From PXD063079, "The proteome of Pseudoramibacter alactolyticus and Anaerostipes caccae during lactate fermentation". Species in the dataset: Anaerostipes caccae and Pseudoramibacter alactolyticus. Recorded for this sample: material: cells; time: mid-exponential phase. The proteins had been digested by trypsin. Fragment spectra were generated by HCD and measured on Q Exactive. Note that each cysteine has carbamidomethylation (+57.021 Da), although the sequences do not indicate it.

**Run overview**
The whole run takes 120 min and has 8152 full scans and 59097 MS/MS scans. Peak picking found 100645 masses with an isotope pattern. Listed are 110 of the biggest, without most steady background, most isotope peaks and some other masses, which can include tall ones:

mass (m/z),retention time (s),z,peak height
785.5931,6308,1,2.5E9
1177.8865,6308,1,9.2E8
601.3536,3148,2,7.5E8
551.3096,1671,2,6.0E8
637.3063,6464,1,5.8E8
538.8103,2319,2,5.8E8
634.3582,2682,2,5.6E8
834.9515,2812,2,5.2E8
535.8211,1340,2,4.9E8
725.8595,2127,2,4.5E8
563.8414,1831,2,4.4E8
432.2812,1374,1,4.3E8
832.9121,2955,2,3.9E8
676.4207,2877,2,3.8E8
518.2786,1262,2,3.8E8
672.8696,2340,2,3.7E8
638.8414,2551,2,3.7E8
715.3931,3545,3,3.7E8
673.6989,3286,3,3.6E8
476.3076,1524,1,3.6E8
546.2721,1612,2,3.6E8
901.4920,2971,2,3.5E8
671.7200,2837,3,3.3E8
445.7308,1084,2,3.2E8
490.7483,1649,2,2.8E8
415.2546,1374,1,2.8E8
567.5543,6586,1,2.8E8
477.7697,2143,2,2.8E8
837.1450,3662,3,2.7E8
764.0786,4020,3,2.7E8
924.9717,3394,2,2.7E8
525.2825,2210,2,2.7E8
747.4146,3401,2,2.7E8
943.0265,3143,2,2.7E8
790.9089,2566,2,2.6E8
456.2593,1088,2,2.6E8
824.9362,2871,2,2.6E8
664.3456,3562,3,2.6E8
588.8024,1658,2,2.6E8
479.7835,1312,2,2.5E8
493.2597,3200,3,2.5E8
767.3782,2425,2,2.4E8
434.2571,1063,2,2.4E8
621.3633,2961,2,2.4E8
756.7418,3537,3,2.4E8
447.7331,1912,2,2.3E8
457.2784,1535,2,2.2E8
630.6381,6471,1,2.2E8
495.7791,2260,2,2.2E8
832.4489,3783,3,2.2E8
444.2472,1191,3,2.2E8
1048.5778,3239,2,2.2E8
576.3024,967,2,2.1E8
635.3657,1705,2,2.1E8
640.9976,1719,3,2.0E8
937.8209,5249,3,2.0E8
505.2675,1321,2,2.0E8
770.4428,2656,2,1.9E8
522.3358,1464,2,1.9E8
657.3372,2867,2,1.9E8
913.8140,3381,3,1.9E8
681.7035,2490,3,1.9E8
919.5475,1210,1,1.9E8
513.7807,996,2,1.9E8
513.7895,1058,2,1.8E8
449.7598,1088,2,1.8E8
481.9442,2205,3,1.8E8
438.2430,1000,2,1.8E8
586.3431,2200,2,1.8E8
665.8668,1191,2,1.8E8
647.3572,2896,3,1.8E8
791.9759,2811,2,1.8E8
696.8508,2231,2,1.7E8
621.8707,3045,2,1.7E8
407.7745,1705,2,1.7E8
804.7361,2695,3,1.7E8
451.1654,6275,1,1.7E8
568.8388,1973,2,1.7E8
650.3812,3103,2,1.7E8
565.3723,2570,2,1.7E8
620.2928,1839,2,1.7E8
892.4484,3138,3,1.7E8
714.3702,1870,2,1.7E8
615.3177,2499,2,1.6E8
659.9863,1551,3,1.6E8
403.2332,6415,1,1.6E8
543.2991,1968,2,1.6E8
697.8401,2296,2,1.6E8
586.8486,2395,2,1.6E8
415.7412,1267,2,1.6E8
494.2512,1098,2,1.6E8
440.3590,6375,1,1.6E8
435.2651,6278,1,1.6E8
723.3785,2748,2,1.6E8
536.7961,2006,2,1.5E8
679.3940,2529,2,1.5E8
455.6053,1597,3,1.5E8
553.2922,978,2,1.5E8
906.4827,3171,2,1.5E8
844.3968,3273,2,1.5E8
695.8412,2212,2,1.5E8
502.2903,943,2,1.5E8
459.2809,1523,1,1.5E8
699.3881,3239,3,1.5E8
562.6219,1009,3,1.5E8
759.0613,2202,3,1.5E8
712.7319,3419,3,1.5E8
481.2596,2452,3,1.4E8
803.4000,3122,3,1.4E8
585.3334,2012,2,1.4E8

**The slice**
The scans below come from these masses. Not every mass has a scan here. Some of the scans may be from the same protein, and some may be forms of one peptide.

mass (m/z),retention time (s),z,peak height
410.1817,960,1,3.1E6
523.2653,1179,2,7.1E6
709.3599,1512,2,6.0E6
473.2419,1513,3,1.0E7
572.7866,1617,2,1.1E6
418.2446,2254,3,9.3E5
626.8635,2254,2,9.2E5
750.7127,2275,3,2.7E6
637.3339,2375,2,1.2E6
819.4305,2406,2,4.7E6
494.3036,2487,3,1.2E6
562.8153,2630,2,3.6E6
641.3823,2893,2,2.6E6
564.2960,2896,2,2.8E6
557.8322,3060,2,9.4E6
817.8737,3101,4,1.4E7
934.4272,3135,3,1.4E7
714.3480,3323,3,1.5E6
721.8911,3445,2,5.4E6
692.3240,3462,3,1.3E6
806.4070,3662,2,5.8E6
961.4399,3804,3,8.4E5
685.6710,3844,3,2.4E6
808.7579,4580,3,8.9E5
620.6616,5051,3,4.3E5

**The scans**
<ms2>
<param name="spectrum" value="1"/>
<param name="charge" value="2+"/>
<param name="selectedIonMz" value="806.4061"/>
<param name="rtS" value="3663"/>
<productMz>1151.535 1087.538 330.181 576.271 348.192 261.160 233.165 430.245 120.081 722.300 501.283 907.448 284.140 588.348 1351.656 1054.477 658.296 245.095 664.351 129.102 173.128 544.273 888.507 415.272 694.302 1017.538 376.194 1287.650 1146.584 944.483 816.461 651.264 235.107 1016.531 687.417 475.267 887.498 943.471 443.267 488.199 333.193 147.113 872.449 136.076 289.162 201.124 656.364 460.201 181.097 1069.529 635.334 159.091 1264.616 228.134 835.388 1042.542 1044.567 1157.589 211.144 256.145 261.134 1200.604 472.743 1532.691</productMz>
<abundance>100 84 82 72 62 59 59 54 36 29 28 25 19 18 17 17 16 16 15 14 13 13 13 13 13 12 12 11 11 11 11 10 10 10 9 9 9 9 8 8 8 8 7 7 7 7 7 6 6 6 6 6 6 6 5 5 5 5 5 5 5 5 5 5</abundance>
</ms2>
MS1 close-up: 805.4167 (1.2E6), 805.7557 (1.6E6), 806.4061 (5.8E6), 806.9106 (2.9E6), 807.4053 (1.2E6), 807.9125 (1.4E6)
Hits:
1) LFSLPM[Oxidation]GWYAPWK	0.99
Interpreted peaks:
147.11,y1
333.19,y2
430.25,y3
501.28,y4
664.35,y5
907.45,y7
1054.48,y8
1151.54,y9
576.27,y9(2+)
1264.62,y10
1351.66,y11
261.16,b2
348.19,b3
129.10,y1-H2O
1087.54,y9-CH4SO
544.27,y9-CH4SO(2+)
1287.65,y11-CH4SO
330.18,b3-H2O
443.27,b4-H2O
233.17,a2
173.13,internal-SL-CO
201.12,internal-SL
211.14,internal-LP
235.11,internal-FS
245.10,internal-PM[Oxidation]
256.15,internal-PW-CO
284.14,internal-PW
488.20,internal-PM[Oxidation]GW
651.26,internal-PM[Oxidation]GWY
722.30,internal-PM[Oxidation]GWYA
120.08,imm. F
136.08,imm. Y
159.09,imm. W
Probably co-isolated: DAVKEISEAVNLEEAEVIVSGGR, charge 3, m/z 805.42; its peaks: y3 289.16, y4 376.19, y6 588.35, b6 656.36, y7 687.42, y8 816.46, y9 887.50, b9 943.47, y10 1016.53, b10 1042.54

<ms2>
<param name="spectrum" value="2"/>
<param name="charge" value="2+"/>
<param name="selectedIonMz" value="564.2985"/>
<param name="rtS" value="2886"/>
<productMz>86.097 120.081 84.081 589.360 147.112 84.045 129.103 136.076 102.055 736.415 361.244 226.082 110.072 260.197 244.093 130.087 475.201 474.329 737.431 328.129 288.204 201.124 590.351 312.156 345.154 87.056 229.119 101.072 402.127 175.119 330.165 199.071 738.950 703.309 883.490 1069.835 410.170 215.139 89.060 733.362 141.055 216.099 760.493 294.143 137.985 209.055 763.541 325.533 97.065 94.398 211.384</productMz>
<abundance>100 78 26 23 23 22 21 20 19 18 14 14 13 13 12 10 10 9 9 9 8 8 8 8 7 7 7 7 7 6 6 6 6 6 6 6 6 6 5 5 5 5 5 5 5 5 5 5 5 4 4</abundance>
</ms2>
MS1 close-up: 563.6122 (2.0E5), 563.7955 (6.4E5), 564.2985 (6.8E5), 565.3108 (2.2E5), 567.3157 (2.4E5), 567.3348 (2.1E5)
Hits:
1) ENFFDITLK selected as M+1	0.99
Interpreted peaks:
147.11,y1
260.20,y2
361.24,y3
474.33,y4
589.36,y5
736.42,y6
883.49,y7
244.09,b2
129.10,y1-H2O
130.09,y1-NH3
226.08,b2-H2O
102.06,a1
216.10,a2
201.12,internal-DI-CO
215.14,internal-IT
229.12,internal-DI
312.16,internal-DIT-H2O
330.17,internal-DIT
410.17,internal-FFD
84.05,imm. E-H2O
84.08,imm. K-NH3
86.10,imm. L/I
87.06,imm. N
120.08,imm. F

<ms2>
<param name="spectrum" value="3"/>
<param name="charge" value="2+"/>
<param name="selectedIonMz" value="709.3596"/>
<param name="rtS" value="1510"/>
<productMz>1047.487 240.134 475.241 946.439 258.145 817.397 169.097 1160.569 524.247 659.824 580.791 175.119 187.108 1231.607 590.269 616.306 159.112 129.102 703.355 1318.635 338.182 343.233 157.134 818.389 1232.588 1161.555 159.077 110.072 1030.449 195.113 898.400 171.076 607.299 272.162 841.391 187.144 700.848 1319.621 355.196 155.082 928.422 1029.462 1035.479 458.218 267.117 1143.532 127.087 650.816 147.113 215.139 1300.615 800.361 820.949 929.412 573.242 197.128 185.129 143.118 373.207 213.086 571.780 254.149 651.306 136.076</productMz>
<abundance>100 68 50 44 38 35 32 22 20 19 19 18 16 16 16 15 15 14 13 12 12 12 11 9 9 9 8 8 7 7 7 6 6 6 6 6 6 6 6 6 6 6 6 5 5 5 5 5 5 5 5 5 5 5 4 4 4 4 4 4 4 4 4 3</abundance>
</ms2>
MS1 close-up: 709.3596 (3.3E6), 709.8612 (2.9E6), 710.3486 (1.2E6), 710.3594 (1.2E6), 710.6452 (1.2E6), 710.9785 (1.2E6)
Hits:
1) VSALTENLDHYR	0.99
Interpreted peaks:
175.12,y1
338.18,y2
475.24,y3
590.27,y4
703.36,y5
817.40,y6
946.44,y7
1047.49,y8
524.25,y8(2+)
1160.57,y9
580.79,y9(2+)
1231.61,y10
616.31,y10(2+)
1318.64,y11
659.82,y11(2+)
187.11,b2
258.15,b3
458.22,y3-NH3
573.24,y4-NH3
928.42,y7-H2O
929.41,y7-NH3
571.78,y9-H2O(2+)
607.30,y10-H2O(2+)
650.82,y11-H2O(2+)
651.31,y11-NH3(2+)
169.10,b2-H2O
240.13,b3-H2O
159.11,a2
700.85,parent-NH3(2+)
157.13,internal-AL-CO
159.08,internal-SA
185.13,internal-AL
187.14,internal-LT-CO
197.13,internal-LT-H2O
215.14,internal-LT
254.15,internal-SAL-H2O
272.16,internal-SAL
373.21,internal-SALT
110.07,imm. H
136.08,imm. Y

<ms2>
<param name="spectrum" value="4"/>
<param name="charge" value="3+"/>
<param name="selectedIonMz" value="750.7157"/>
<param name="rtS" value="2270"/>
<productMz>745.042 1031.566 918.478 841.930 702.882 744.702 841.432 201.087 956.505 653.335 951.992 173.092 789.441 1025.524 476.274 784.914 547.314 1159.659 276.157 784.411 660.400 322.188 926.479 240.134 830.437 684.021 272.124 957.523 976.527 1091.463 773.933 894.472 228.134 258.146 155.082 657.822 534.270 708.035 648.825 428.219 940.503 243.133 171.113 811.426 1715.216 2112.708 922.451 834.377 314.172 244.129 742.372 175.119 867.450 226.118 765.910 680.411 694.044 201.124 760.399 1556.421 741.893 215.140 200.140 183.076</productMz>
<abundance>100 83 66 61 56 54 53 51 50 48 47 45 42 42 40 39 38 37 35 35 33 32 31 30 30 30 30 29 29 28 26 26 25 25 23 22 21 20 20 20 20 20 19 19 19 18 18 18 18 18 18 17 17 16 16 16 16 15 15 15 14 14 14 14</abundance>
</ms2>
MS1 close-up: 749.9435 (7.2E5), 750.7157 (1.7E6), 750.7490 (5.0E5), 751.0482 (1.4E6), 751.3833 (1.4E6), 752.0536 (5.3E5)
Hits:
1) EAFDKENQEKLEEIASLEK	0.90
Interpreted peaks:
276.16,y2
476.27,y4
547.31,y5
660.40,y6
789.44,y7
918.48,y8
1031.57,y9
1159.66,y10
765.91,y13(2+)
830.44,y14(2+)
894.47,y15(2+)
951.99,y16(2+)
1025.52,y17(2+)
684.02,y17(3+)
201.09,b2
834.38,b7
1091.46,b9
258.15,y2-H2O
322.19,y6-NH3(2+)
183.08,b2-H2O
657.82,b11-H2O(2+)
922.45,b16-H2O(2+)
173.09,a2
744.70,parent-H2O(3+)
745.04,parent-NH3(3+)
201.12,internal-SL
215.14,internal-LE-CO
243.13,internal-LE
244.13,internal-DK
314.17,internal-EIA

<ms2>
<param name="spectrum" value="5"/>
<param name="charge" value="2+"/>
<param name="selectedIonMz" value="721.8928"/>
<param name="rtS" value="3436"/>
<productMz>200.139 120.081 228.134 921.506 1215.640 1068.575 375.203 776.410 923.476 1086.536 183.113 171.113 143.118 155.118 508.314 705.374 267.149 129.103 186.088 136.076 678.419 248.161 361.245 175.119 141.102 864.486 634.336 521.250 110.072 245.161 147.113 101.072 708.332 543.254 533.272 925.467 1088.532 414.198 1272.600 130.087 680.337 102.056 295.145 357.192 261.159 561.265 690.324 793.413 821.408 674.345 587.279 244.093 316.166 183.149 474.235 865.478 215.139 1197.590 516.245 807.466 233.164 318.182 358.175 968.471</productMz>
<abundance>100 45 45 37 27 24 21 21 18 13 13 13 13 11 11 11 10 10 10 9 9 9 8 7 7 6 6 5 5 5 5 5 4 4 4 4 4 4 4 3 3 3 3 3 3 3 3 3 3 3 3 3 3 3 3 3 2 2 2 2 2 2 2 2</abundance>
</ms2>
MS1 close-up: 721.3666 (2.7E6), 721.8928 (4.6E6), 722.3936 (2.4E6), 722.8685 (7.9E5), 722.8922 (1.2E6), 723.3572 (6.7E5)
Hits:
1) NIFFGGEGLFLTK	0.99
Interpreted peaks:
147.11,y1
248.16,y2
361.25,y3
508.31,y4
678.42,y6
807.47,y7
864.49,y8
921.51,y9
1068.58,y10
1215.64,y11
228.13,b2
375.20,b3
129.10,y1-H2O
130.09,y1-NH3
357.19,b3-H2O
358.18,b3-NH3
200.14,a2
215.14,internal-LT
233.16,internal-IF-CO
244.09,internal-GGE
261.16,internal-IF
267.15,internal-FF-CO
295.15,internal-FF
318.18,internal-GLF
102.06,imm. E
120.08,imm. F
Probably co-isolated: GLGQYFAALTNMR, charge 2, m/z 721.37; its peaks: b2 171.11, y1 175.12, y4 521.25, y5 634.34, y6 705.37, y7 776.41, y8 923.48, y9 1086.54

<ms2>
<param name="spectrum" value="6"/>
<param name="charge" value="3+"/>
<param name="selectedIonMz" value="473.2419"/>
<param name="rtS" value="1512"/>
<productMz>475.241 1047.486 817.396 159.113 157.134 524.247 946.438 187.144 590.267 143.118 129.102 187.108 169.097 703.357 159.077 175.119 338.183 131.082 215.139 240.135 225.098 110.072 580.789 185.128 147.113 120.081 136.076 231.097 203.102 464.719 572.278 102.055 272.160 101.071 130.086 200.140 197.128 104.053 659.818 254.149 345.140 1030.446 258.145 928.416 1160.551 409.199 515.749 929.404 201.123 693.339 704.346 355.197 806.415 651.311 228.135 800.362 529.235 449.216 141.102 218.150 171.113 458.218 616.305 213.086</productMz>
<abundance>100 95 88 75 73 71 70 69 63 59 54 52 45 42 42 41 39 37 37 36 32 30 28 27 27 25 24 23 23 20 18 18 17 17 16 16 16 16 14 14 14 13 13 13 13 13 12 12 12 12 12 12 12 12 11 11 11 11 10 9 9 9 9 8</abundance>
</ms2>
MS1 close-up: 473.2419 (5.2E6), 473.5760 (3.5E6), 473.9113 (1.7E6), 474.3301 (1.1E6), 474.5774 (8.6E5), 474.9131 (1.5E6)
The same neutral mass as scan 3, at another charge and at about the same time. Shared peaks include scan 3's y5, y6, y7, y8, y8(2+), y9(2+), y10(2+) and y11(2+).
Hits:
1) VSALTENLDHYR	0.99
Interpreted peaks:
175.12,y1
338.18,y2
475.24,y3
590.27,y4
703.36,y5
817.40,y6
409.20,y6(2+)
946.44,y7
1047.49,y8
524.25,y8(2+)
580.79,y9(2+)
616.31,y10(2+)
659.82,y11(2+)
187.11,b2
258.15,b3
458.22,y3-NH3
800.36,y6-NH3
929.40,y7-NH3
464.72,y7-H2O(2+)
572.28,y9-NH3(2+)
651.31,y11-NH3(2+)
169.10,b2-H2O
240.14,b3-H2O
159.11,a2
131.08,internal-SA-CO
157.13,internal-AL-CO
159.08,internal-SA
185.13,internal-AL
187.14,internal-LT-CO
197.13,internal-LT-H2O
200.14,internal-NL-CO
203.10,internal-TE-CO
213.09,internal-TE-H2O
215.14,internal-LT
228.14,internal-NL
231.10,internal-TE
254.15,internal-SAL-H2O
272.16,internal-SAL
345.14,internal-TEN
102.06,imm. E
110.07,imm. H
136.08,imm. Y

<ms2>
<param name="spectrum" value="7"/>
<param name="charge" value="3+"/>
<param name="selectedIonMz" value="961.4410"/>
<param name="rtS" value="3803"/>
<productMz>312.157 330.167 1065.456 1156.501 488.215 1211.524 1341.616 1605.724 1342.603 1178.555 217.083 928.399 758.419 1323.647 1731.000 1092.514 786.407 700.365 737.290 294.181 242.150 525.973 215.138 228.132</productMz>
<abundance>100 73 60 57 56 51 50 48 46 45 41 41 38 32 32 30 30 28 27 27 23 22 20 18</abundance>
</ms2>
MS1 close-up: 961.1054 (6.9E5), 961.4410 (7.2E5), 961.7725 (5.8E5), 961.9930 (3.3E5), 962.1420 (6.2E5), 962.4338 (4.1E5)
Hits:
1) DTIIQM[Oxidation]DTQDVTYYLHNDEEFFK selected as M+1	0.85
Interpreted peaks:
294.18,y2
928.40,y7
1065.46,y8
1178.56,y9
1341.62,y10
1605.72,y12
217.08,b2
330.17,b3
1156.50,b19(2+)
1211.52,y19-NH3(2+)
312.16,b3-H2O
215.14,internal-TI
242.15,internal-IQ

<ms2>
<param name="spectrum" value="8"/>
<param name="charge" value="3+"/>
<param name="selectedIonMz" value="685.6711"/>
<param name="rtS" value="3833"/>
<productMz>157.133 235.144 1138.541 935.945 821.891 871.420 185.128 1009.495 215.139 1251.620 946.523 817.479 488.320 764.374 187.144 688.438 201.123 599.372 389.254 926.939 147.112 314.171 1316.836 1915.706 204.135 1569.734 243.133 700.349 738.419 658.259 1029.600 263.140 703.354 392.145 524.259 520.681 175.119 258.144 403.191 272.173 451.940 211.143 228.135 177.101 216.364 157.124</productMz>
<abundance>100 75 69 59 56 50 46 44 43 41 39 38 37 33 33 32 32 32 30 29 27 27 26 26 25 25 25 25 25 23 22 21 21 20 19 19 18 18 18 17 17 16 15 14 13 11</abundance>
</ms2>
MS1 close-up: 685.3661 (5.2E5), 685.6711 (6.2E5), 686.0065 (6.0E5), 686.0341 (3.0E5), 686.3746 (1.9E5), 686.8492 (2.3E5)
Hits:
1) AIEVDEFLEEVARDYEK	0.99
Interpreted peaks:
147.11,y1
1009.50,y8
1138.54,y9
1251.62,y10
764.37,y12(2+)
821.89,y13(2+)
871.42,y14(2+)
935.95,y15(2+)
185.13,b2
314.17,b3
258.14,y2-H2O
926.94,y15-H2O(2+)
157.13,a2
215.14,internal-IE-CO
243.13,internal-IE
392.15,internal-DEF

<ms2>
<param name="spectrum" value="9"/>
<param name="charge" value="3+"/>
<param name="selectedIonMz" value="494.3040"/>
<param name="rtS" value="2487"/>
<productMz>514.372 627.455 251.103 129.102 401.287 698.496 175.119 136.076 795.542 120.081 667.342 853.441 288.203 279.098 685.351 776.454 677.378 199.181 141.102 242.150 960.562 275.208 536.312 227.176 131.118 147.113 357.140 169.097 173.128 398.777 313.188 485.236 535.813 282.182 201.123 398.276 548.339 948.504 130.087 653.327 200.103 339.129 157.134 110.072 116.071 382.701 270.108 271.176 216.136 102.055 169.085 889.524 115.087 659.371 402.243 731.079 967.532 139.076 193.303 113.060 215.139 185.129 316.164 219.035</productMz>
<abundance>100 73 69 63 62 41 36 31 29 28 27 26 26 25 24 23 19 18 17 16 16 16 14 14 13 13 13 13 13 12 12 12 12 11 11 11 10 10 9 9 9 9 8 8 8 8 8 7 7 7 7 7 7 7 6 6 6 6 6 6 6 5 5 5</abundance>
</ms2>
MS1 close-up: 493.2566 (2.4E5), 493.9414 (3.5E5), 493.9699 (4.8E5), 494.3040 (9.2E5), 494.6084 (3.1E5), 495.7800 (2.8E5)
Hits:
1) LSKPDGSPALLLLR selected as M+1	0.99
Interpreted peaks:
175.12,y1
288.20,y2
401.29,y3
514.37,y4
627.46,y5
698.50,y6
795.54,y7
398.28,y7(2+)
201.12,b2
685.35,b7
853.44,b9
271.18,y2-NH3
667.34,b7-H2O
382.70,b8-H2O(2+)
173.13,a2
141.10,internal-PA-CO
157.13,internal-AL-CO
169.10,internal-PA
185.13,internal-AL
199.18,internal-LL-CO
216.14,internal-SK
227.18,internal-LL
270.11,internal-PDG
282.18,internal-PAL
313.19,internal-SKP
357.14,internal-PDGS
398.78,y7(2+) M+1

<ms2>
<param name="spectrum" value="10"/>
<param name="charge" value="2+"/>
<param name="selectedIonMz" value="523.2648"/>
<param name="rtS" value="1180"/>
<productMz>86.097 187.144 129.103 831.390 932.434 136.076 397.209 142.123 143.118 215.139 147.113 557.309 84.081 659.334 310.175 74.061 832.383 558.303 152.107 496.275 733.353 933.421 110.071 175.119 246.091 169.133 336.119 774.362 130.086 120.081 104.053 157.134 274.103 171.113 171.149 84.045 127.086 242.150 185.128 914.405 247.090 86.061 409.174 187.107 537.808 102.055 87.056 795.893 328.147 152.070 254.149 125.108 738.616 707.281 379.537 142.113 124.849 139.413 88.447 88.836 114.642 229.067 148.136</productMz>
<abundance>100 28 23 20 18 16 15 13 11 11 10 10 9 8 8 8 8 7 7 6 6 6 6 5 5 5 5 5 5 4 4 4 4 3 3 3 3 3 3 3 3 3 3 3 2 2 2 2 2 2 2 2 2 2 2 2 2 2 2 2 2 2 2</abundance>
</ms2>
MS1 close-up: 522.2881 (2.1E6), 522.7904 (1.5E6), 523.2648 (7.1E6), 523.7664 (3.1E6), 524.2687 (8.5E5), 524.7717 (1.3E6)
Hits:
1) LTGDYVSYK	0.99
Interpreted peaks:
147.11,y1
310.18,y2
397.21,y3
496.28,y4
659.33,y5
774.36,y6
831.39,y7
932.43,y8
215.14,b2
129.10,y1-H2O
130.09,y1-NH3
254.15,b3-H2O
187.14,a2
187.11,internal-VS
274.10,internal-TGD
336.12,internal-GDY
74.06,imm. T
84.08,imm. K-NH3
86.10,imm. L/I
136.08,imm. Y

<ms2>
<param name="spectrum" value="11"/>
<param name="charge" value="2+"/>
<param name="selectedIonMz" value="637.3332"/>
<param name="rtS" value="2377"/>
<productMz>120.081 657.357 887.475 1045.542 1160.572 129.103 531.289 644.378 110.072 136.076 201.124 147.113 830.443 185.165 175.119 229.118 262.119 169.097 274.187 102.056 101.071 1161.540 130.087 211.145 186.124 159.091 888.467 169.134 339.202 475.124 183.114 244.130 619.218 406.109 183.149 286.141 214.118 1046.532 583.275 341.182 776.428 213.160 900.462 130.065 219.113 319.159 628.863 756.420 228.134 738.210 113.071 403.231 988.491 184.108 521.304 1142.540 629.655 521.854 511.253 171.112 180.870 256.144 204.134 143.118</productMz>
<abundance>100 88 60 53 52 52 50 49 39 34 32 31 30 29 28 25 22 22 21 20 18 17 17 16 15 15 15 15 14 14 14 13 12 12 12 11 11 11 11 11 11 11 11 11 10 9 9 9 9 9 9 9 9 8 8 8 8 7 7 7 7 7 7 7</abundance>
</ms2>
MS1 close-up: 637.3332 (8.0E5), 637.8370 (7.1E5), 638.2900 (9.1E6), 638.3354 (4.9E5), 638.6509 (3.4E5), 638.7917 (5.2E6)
Hits:
1) IDGTGWLQEVR	0.99
Interpreted peaks:
175.12,y1
274.19,y2
403.23,y3
531.29,y4
644.38,y5
887.48,y7
1045.54,y9
1160.57,y10
229.12,b2
286.14,b3
201.12,a2
101.07,imm. Q
102.06,imm. E
159.09,imm. W

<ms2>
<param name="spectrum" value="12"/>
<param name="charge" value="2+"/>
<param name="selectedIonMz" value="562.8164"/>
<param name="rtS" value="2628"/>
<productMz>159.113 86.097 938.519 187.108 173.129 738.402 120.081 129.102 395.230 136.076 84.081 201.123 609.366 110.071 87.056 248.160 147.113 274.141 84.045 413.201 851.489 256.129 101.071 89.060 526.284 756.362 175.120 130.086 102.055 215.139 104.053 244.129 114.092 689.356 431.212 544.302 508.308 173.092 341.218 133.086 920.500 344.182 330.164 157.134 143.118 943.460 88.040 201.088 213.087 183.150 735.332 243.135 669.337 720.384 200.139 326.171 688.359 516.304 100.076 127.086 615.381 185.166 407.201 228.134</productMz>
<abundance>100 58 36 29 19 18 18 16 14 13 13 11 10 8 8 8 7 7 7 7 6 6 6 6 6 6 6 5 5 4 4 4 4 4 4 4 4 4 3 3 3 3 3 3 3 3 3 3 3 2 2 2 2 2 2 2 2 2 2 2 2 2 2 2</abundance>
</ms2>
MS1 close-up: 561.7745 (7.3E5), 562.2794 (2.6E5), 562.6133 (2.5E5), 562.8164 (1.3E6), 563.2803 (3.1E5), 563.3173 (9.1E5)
Hits:
1) SVSLETIFTK	0.99
Interpreted peaks:
147.11,y1
248.16,y2
395.23,y3
508.31,y4
609.37,y5
738.40,y6
851.49,y7
938.52,y8
187.11,b2
274.14,b3
129.10,y1-H2O
130.09,y1-NH3
256.13,b3-H2O
159.11,a2
173.13,internal-SL-CO
201.12,internal-SL
215.14,internal-TI
243.14,internal-LE
326.17,internal-LET-H2O
330.16,internal-SLE
344.18,internal-LET
431.21,internal-SLET
84.05,imm. E-H2O
84.08,imm. K-NH3
86.10,imm. L/I
102.06,imm. E
120.08,imm. F

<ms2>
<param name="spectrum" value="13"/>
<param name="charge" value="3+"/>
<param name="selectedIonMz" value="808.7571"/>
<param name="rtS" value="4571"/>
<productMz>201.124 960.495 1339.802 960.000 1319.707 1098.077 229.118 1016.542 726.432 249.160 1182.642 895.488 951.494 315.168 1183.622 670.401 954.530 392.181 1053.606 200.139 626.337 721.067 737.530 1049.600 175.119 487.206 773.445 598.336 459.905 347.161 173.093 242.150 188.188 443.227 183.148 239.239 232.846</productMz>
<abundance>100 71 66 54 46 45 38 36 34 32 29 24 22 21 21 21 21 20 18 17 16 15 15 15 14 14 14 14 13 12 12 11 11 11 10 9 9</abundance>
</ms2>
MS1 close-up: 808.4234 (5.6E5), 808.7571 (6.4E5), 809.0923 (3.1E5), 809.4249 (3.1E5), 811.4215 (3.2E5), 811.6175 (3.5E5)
Hits:
1) DIYIEEDLLHEVIDKYFIR selected as M+1	0.99
Interpreted peaks:
175.12,y1
598.34,y4
726.43,y5
954.53,y7
1053.61,y8
1182.64,y9
1319.71,y10
773.45,y12(2+)
895.49,y14(2+)
960.00,y15(2+)
1016.54,y16(2+)
1098.08,y17(2+)
229.12,b2
392.18,b3
951.49,y15-NH3(2+)
201.12,a2
487.21,internal-IEED
960.50,y15(2+) M+1

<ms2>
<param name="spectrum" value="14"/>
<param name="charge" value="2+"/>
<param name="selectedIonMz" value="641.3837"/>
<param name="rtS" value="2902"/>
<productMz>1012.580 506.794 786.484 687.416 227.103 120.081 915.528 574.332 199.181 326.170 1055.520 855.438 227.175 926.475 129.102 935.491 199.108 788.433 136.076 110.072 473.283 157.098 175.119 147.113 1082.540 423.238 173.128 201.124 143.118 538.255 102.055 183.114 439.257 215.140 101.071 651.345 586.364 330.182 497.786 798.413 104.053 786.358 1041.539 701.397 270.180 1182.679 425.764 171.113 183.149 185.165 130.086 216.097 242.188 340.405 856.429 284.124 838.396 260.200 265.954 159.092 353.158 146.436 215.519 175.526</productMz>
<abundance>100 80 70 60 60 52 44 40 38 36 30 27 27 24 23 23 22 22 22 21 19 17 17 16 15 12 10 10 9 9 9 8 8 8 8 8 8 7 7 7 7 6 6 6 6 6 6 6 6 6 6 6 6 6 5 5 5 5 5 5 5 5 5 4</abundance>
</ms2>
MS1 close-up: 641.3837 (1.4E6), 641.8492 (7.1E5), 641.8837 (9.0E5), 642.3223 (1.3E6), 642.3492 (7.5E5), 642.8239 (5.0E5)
Hits:
1) VGLPEVITNIAR	0.99
Interpreted peaks:
175.12,y1
473.28,y4
574.33,y5
687.42,y6
786.48,y7
915.53,y8
1012.58,y9
506.79,y9(2+)
1182.68,y11
157.10,b2
270.18,b3
497.79,y9-H2O(2+)
129.10,a2
242.19,a3
143.12,internal-GL-CO
171.11,internal-GL
199.11,internal-PE-CO
215.14,internal-IT
216.10,internal-TN
227.10,internal-PE
326.17,internal-PEV
439.26,internal-LPEV
102.06,imm. E
Probably co-isolated: LLEAGFIDTFR, charge 2, m/z 641.35; its peaks: b2 227.18, y3 423.24, y5 651.35, y6 798.41, y7 855.44, y8 926.48, y9 1055.52

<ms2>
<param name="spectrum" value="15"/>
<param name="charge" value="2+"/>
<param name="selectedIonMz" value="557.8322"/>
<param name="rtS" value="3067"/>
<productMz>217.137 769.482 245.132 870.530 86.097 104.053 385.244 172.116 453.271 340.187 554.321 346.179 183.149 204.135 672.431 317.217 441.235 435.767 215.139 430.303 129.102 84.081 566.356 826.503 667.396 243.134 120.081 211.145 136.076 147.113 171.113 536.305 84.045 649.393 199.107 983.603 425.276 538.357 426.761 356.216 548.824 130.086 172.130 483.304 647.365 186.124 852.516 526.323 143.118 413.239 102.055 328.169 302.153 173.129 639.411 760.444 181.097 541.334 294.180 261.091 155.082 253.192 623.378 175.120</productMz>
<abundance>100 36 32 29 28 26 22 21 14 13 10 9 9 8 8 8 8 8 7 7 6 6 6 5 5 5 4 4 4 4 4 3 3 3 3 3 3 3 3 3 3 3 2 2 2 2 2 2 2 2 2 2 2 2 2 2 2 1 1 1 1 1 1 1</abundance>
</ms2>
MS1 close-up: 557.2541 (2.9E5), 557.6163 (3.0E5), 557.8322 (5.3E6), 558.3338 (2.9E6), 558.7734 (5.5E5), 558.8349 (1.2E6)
Hits:
1) MITPIELLGK	0.99
Interpreted peaks:
147.11,y1
204.14,y2
317.22,y3
430.30,y4
672.43,y6
769.48,y7
385.24,y7(2+)
870.53,y8
435.77,y8(2+)
245.13,b2
346.18,b3
129.10,y1-H2O
130.09,y1-NH3
186.12,y2-H2O
541.33,y5-H2O
852.52,y8-H2O
426.76,y8-H2O(2+)
483.30,y9-H2O(2+)
328.17,b3-H2O
217.14,a2
548.82,parent-H2O(2+)
143.12,internal-LG-CO
171.11,internal-LG
181.10,internal-TP-H2O
183.15,internal-PI-CO
199.11,internal-TP
211.15,internal-PI
215.14,internal-IT
243.13,internal-IE
340.19,internal-PIE
356.22,internal-IEL
413.24,internal-ELLG
425.28,internal-ITPI
441.24,internal-TPIE
453.27,internal-PIEL
566.36,internal-PIELL
623.38,internal-PIELLG
84.05,imm. E-H2O
84.08,imm. K-NH3
86.10,imm. L/I
102.06,imm. E
104.05,imm. M

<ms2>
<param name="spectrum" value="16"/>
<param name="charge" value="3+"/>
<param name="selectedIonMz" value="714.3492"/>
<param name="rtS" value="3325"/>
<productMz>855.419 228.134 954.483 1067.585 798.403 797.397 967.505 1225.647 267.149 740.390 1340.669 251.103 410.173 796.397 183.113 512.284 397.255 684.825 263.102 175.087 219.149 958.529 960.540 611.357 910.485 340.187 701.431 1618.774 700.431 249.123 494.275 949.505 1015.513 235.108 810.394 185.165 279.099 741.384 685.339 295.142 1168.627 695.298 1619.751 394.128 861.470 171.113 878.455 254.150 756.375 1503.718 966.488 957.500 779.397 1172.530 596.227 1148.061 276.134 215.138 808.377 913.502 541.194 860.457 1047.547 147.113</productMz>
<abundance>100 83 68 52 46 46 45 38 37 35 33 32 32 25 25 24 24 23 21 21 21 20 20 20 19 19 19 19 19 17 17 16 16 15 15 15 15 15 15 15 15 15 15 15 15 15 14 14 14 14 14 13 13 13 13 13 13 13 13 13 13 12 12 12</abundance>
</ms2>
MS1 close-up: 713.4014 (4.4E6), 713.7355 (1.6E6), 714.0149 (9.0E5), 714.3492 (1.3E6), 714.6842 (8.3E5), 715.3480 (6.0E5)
Hits:
1) GAVFFDYDGTLVDEVDHIK selected as M+1	0.99
Interpreted peaks:
147.11,y1
397.26,y3
512.28,y4
611.36,y5
740.39,y6
855.42,y7
954.48,y8
1067.59,y9
1168.63,y10
1225.65,y11
1340.67,y12
1503.72,y13
1618.77,y14
228.13,b3
494.28,y4-H2O
410.17,internal-FFD
541.19,internal-FDYD

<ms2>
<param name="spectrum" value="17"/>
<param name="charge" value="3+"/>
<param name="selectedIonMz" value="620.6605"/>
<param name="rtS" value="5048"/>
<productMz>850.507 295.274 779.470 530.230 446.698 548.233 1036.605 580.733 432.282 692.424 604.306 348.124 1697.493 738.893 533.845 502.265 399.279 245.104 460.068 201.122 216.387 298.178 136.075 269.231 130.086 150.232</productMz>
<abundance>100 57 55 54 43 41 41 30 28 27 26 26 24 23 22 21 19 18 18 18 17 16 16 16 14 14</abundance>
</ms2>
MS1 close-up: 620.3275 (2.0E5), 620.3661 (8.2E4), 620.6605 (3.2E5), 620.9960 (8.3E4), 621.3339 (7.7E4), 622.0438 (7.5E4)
Hits:
1) M[Oxidation]AESIFQSVASIFTALK selected as M+1	0.90
Interpreted peaks:
432.28,y4
779.47,y7
850.51,y8
1036.61,y10
348.12,b3
548.23,b5
130.09,y1-NH3
530.23,b5-H2O
201.12,internal-SI

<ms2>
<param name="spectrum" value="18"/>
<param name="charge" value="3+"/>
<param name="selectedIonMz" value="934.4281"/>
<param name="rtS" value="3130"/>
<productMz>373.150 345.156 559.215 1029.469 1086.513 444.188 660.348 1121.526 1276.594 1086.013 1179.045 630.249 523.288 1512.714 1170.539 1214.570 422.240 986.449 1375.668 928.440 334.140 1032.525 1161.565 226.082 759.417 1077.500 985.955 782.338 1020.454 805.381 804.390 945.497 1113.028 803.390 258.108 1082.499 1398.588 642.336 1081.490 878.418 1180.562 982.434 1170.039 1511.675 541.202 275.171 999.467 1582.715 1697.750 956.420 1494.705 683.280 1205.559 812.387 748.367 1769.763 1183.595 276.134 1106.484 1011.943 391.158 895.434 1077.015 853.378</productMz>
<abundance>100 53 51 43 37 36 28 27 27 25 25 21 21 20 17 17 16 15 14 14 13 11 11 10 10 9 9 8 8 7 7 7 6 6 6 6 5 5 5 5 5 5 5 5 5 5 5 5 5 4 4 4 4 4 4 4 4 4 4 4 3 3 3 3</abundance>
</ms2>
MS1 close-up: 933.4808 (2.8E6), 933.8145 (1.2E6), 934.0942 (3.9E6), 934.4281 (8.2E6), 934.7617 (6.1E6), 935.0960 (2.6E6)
Hits: none found

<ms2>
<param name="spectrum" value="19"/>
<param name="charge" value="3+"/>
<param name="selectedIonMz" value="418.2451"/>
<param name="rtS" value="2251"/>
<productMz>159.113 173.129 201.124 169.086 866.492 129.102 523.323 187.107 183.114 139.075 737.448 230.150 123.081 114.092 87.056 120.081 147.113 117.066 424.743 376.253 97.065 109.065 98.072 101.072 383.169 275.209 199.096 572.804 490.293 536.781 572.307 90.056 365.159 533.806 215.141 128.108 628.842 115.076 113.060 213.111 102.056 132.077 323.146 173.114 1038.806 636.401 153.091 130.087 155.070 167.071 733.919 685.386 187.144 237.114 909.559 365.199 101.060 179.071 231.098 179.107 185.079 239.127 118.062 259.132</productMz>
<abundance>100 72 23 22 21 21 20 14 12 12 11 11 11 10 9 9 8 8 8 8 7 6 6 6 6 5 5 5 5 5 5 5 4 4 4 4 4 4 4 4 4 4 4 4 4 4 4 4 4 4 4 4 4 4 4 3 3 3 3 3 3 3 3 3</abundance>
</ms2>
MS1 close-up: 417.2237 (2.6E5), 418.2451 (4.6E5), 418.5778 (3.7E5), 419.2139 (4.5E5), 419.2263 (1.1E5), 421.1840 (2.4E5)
Compared with scan 12, the neutral mass is about 128.10 Da heavier. Shared peaks include scan 12's b2 and y1. Moved by the same mass: that scan's y2 to 376.25 (y3 here), y3 to 523.32 (y4 here), y4 to 636.40 (y5 here), y5 to 737.45 (y6 here), y6 to 866.49 (y7 here).
Hits:
1) SVSLETIFTKK	0.99
Interpreted peaks:
147.11,y1
275.21,y2
376.25,y3
523.32,y4
636.40,y5
737.45,y6
866.49,y7
490.29,y8(2+)
533.81,y9(2+)
187.11,b2
129.10,y1-H2O
130.09,y1-NH3
424.74,y7-H2O(2+)
159.11,a2
102.06,imm. E
120.08,imm. F

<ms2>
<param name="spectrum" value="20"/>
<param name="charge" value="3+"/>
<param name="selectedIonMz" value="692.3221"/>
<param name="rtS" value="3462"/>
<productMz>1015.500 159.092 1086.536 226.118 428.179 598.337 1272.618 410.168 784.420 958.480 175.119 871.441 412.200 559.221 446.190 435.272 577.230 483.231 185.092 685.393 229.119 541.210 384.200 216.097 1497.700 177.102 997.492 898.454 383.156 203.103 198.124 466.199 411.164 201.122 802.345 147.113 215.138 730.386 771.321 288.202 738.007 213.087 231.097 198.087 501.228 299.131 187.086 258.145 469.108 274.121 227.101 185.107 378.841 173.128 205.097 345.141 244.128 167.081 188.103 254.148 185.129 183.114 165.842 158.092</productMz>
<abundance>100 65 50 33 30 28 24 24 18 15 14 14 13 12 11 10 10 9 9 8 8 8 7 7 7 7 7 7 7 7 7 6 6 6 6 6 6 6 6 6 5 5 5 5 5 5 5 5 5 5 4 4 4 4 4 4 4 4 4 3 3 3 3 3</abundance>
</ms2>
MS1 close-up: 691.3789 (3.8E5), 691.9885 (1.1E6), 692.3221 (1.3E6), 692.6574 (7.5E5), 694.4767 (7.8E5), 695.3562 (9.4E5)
Hits:
1) ETNTMPQWAGSSWYFLR selected as M+1	0.90
Interpreted peaks:
175.12,y1
288.20,y2
435.27,y3
598.34,y4
784.42,y5
871.44,y6
958.48,y7
1015.50,y8
1086.54,y9
1272.62,y10
231.10,b2
345.14,b3
446.19,b4
577.23,b5
802.35,b7
158.09,y1-NH3
384.20,y5-NH3(2+)
997.49,y8-H2O
213.09,b2-H2O
428.18,b4-H2O
559.22,b5-H2O
203.10,a2
188.10,internal-TN-CO
198.09,internal-TN-H2O
198.12,internal-PQ-CO
216.10,internal-TN
226.12,internal-PQ
274.12,internal-SW
412.20,internal-PQW
159.09,imm. W

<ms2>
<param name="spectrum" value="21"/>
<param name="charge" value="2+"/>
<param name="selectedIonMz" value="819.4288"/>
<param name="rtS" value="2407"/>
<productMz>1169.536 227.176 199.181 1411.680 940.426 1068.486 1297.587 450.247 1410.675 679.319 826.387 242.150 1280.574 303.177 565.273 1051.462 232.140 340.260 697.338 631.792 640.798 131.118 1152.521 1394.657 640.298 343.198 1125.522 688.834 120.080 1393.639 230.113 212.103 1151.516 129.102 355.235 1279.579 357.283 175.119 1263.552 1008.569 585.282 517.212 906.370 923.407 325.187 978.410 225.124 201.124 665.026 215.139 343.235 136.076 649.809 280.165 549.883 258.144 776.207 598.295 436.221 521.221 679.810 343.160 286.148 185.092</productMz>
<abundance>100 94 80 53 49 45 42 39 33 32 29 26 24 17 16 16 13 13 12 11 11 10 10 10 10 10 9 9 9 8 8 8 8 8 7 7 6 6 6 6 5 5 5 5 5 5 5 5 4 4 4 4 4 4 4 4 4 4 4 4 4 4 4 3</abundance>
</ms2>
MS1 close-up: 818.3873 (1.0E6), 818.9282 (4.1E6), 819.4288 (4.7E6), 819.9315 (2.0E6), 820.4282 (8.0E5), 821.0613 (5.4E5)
Hits:
1) IILQTQNFNDFAGR selected as M+1	0.99
Interpreted peaks:
175.12,y1
232.14,y2
303.18,y3
450.25,y4
565.27,y5
679.32,y6
826.39,y7
940.43,y8
1068.49,y9
1169.54,y10
1297.59,y11
1410.68,y12
227.18,b2
340.26,b3
286.15,y3-NH3
923.41,y8-NH3
1051.46,y9-NH3
1151.52,y10-H2O
1279.58,y11-H2O
1280.57,y11-NH3
640.30,y11-H2O(2+)
1393.64,y12-NH3
199.18,a2
212.10,internal-QT-H2O
230.11,internal-QT
242.15,internal-LQ
325.19,internal-LQT-H2O
343.20,internal-LQT
355.24,internal-ILQ
120.08,imm. F
640.80,y11-H2O(2+) M+1
1152.52,y10-H2O M+1
1411.68,y12 M+1

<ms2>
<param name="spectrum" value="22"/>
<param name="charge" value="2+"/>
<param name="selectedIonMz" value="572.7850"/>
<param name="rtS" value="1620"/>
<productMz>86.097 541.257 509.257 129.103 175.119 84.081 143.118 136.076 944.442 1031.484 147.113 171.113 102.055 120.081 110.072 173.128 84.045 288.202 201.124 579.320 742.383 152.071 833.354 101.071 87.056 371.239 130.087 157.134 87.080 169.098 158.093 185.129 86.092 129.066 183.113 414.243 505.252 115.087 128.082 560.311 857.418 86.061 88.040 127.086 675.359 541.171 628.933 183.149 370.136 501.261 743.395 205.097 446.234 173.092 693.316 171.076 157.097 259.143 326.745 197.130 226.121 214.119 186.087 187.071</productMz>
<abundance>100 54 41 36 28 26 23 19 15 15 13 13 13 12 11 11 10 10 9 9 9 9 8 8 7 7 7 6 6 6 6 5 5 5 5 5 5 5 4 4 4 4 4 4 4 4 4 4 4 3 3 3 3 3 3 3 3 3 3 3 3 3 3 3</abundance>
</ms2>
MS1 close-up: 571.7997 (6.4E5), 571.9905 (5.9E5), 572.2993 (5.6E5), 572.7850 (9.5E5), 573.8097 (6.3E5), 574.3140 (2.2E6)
Hits:
1) ISSDYFGVTR	0.99
Interpreted peaks:
175.12,y1
579.32,y5
742.38,y6
857.42,y7
944.44,y8
1031.48,y9
201.12,b2
158.09,y1-NH3
259.14,y2-NH3
414.24,y4-H2O
183.11,b2-H2O
173.13,a2
86.10,imm. L/I
88.04,imm. D
120.08,imm. F
136.08,imm. Y

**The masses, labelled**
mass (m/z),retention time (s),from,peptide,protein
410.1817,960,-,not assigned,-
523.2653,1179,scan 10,LTGDYVSYK,DivIVA domain protein (B0M9T0)
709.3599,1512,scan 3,VSALTENLDHYR,DivIVA domain protein (B0M9T0)
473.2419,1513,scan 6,VSALTENLDHYR,DivIVA domain protein (B0M9T0)
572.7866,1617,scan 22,ISSDYFGVTR,Neutral/alkaline non-lysosomal ceramidase (B0MDA9)
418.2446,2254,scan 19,SVSLETIFTKK,TIGR00266 family protein (B0MBE1)
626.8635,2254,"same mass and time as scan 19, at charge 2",SVSLETIFTKK,TIGR00266 family protein (B0MBE1)
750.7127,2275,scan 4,EAFDKENQEKLEEIASLEK,DivIVA domain protein (B0M9T0)
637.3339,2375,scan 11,IDGTGWLQEVR,Neutral/alkaline non-lysosomal ceramidase (B0MDA9)
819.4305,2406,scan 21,IILQTQNFNDFAGR selected as M+1,TIGR00266 family protein (B0MBE1)
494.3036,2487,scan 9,LSKPDGSPALLLLR selected as M+1,Neutral/alkaline non-lysosomal ceramidase (B0MDA9)
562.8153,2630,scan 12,SVSLETIFTK,TIGR00266 family protein (B0MBE1)
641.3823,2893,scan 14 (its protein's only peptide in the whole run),VGLPEVITNIAR,pyrI (rests on one peptide)
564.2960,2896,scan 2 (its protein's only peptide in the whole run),ENFFDITLK selected as M+1,Cof-like hydrolase (B0MG86) (rests on one peptide)
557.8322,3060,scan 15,MITPIELLGK,DivIVA domain protein (B0M9T0)
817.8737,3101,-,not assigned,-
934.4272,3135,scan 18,not assigned,-
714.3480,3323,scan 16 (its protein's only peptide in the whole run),GAVFFDYDGTLVDEVDHIK selected as M+1,Cof-like hydrolase (B0MG86) (rests on one peptide)
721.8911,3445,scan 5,NIFFGGEGLFLTK,TIGR00266 family protein (B0MBE1)
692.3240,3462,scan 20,ETNTMPQWAGSSWYFLR selected as M+1,leuS
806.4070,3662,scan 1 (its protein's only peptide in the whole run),LFSLPM[Oxidation]GWYAPWK,Cof-like hydrolase (B0MG86) (rests on one peptide)
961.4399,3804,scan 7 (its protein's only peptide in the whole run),DTIIQM[Oxidation]DTQDVTYYLHNDEEFFK selected as M+1,Cof-like hydrolase (B0MG86) (rests on one peptide)
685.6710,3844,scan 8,AIEVDEFLEEVARDYEK,DivIVA domain protein (B0M9T0)
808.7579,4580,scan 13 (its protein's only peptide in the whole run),DIYIEEDLLHEVIDKYFIR selected as M+1,Cof-like hydrolase (B0MG86) (rests on one peptide)
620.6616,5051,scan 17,M[Oxidation]AESIFQSVASIFTALK selected as M+1,Neutral/alkaline non-lysosomal ceramidase (B0MDA9)

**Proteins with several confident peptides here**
- Scans 1, 2, 7, 13 and 16: 5 peptides of Cof-like hydrolase (ANACAC_02596, B0MG86, Anaerostipes caccae). These scans cover residues 6-24, 82-123, 128-140 and 179-187 of its 264 residues.
- Scans 3, 4, 6, 8, 10 and 15: 5 peptides of DivIVA domain protein (ANACAC_00303, B0M9T0, Anaerostipes caccae). These scans cover residues 3-12, 22-38, 50-61, 120-138 and 143-151 of its 197 residues.
- Scans 5, 12, 19 and 21: 4 peptides of TIGR00266 family protein (ANACAC_00868, B0MBE1, Anaerostipes caccae). These scans cover residues 108-118, 185-197 and 204-217 of its 226 residues.
- Scans 9, 11, 17 and 22: 4 peptides of Neutral/alkaline non-lysosomal ceramidase (ANACAC_01552, B0MDA9, Anaerostipes caccae). These scans cover residues 167-180, 195-204, 268-284 and 323-333 of its 448 residues.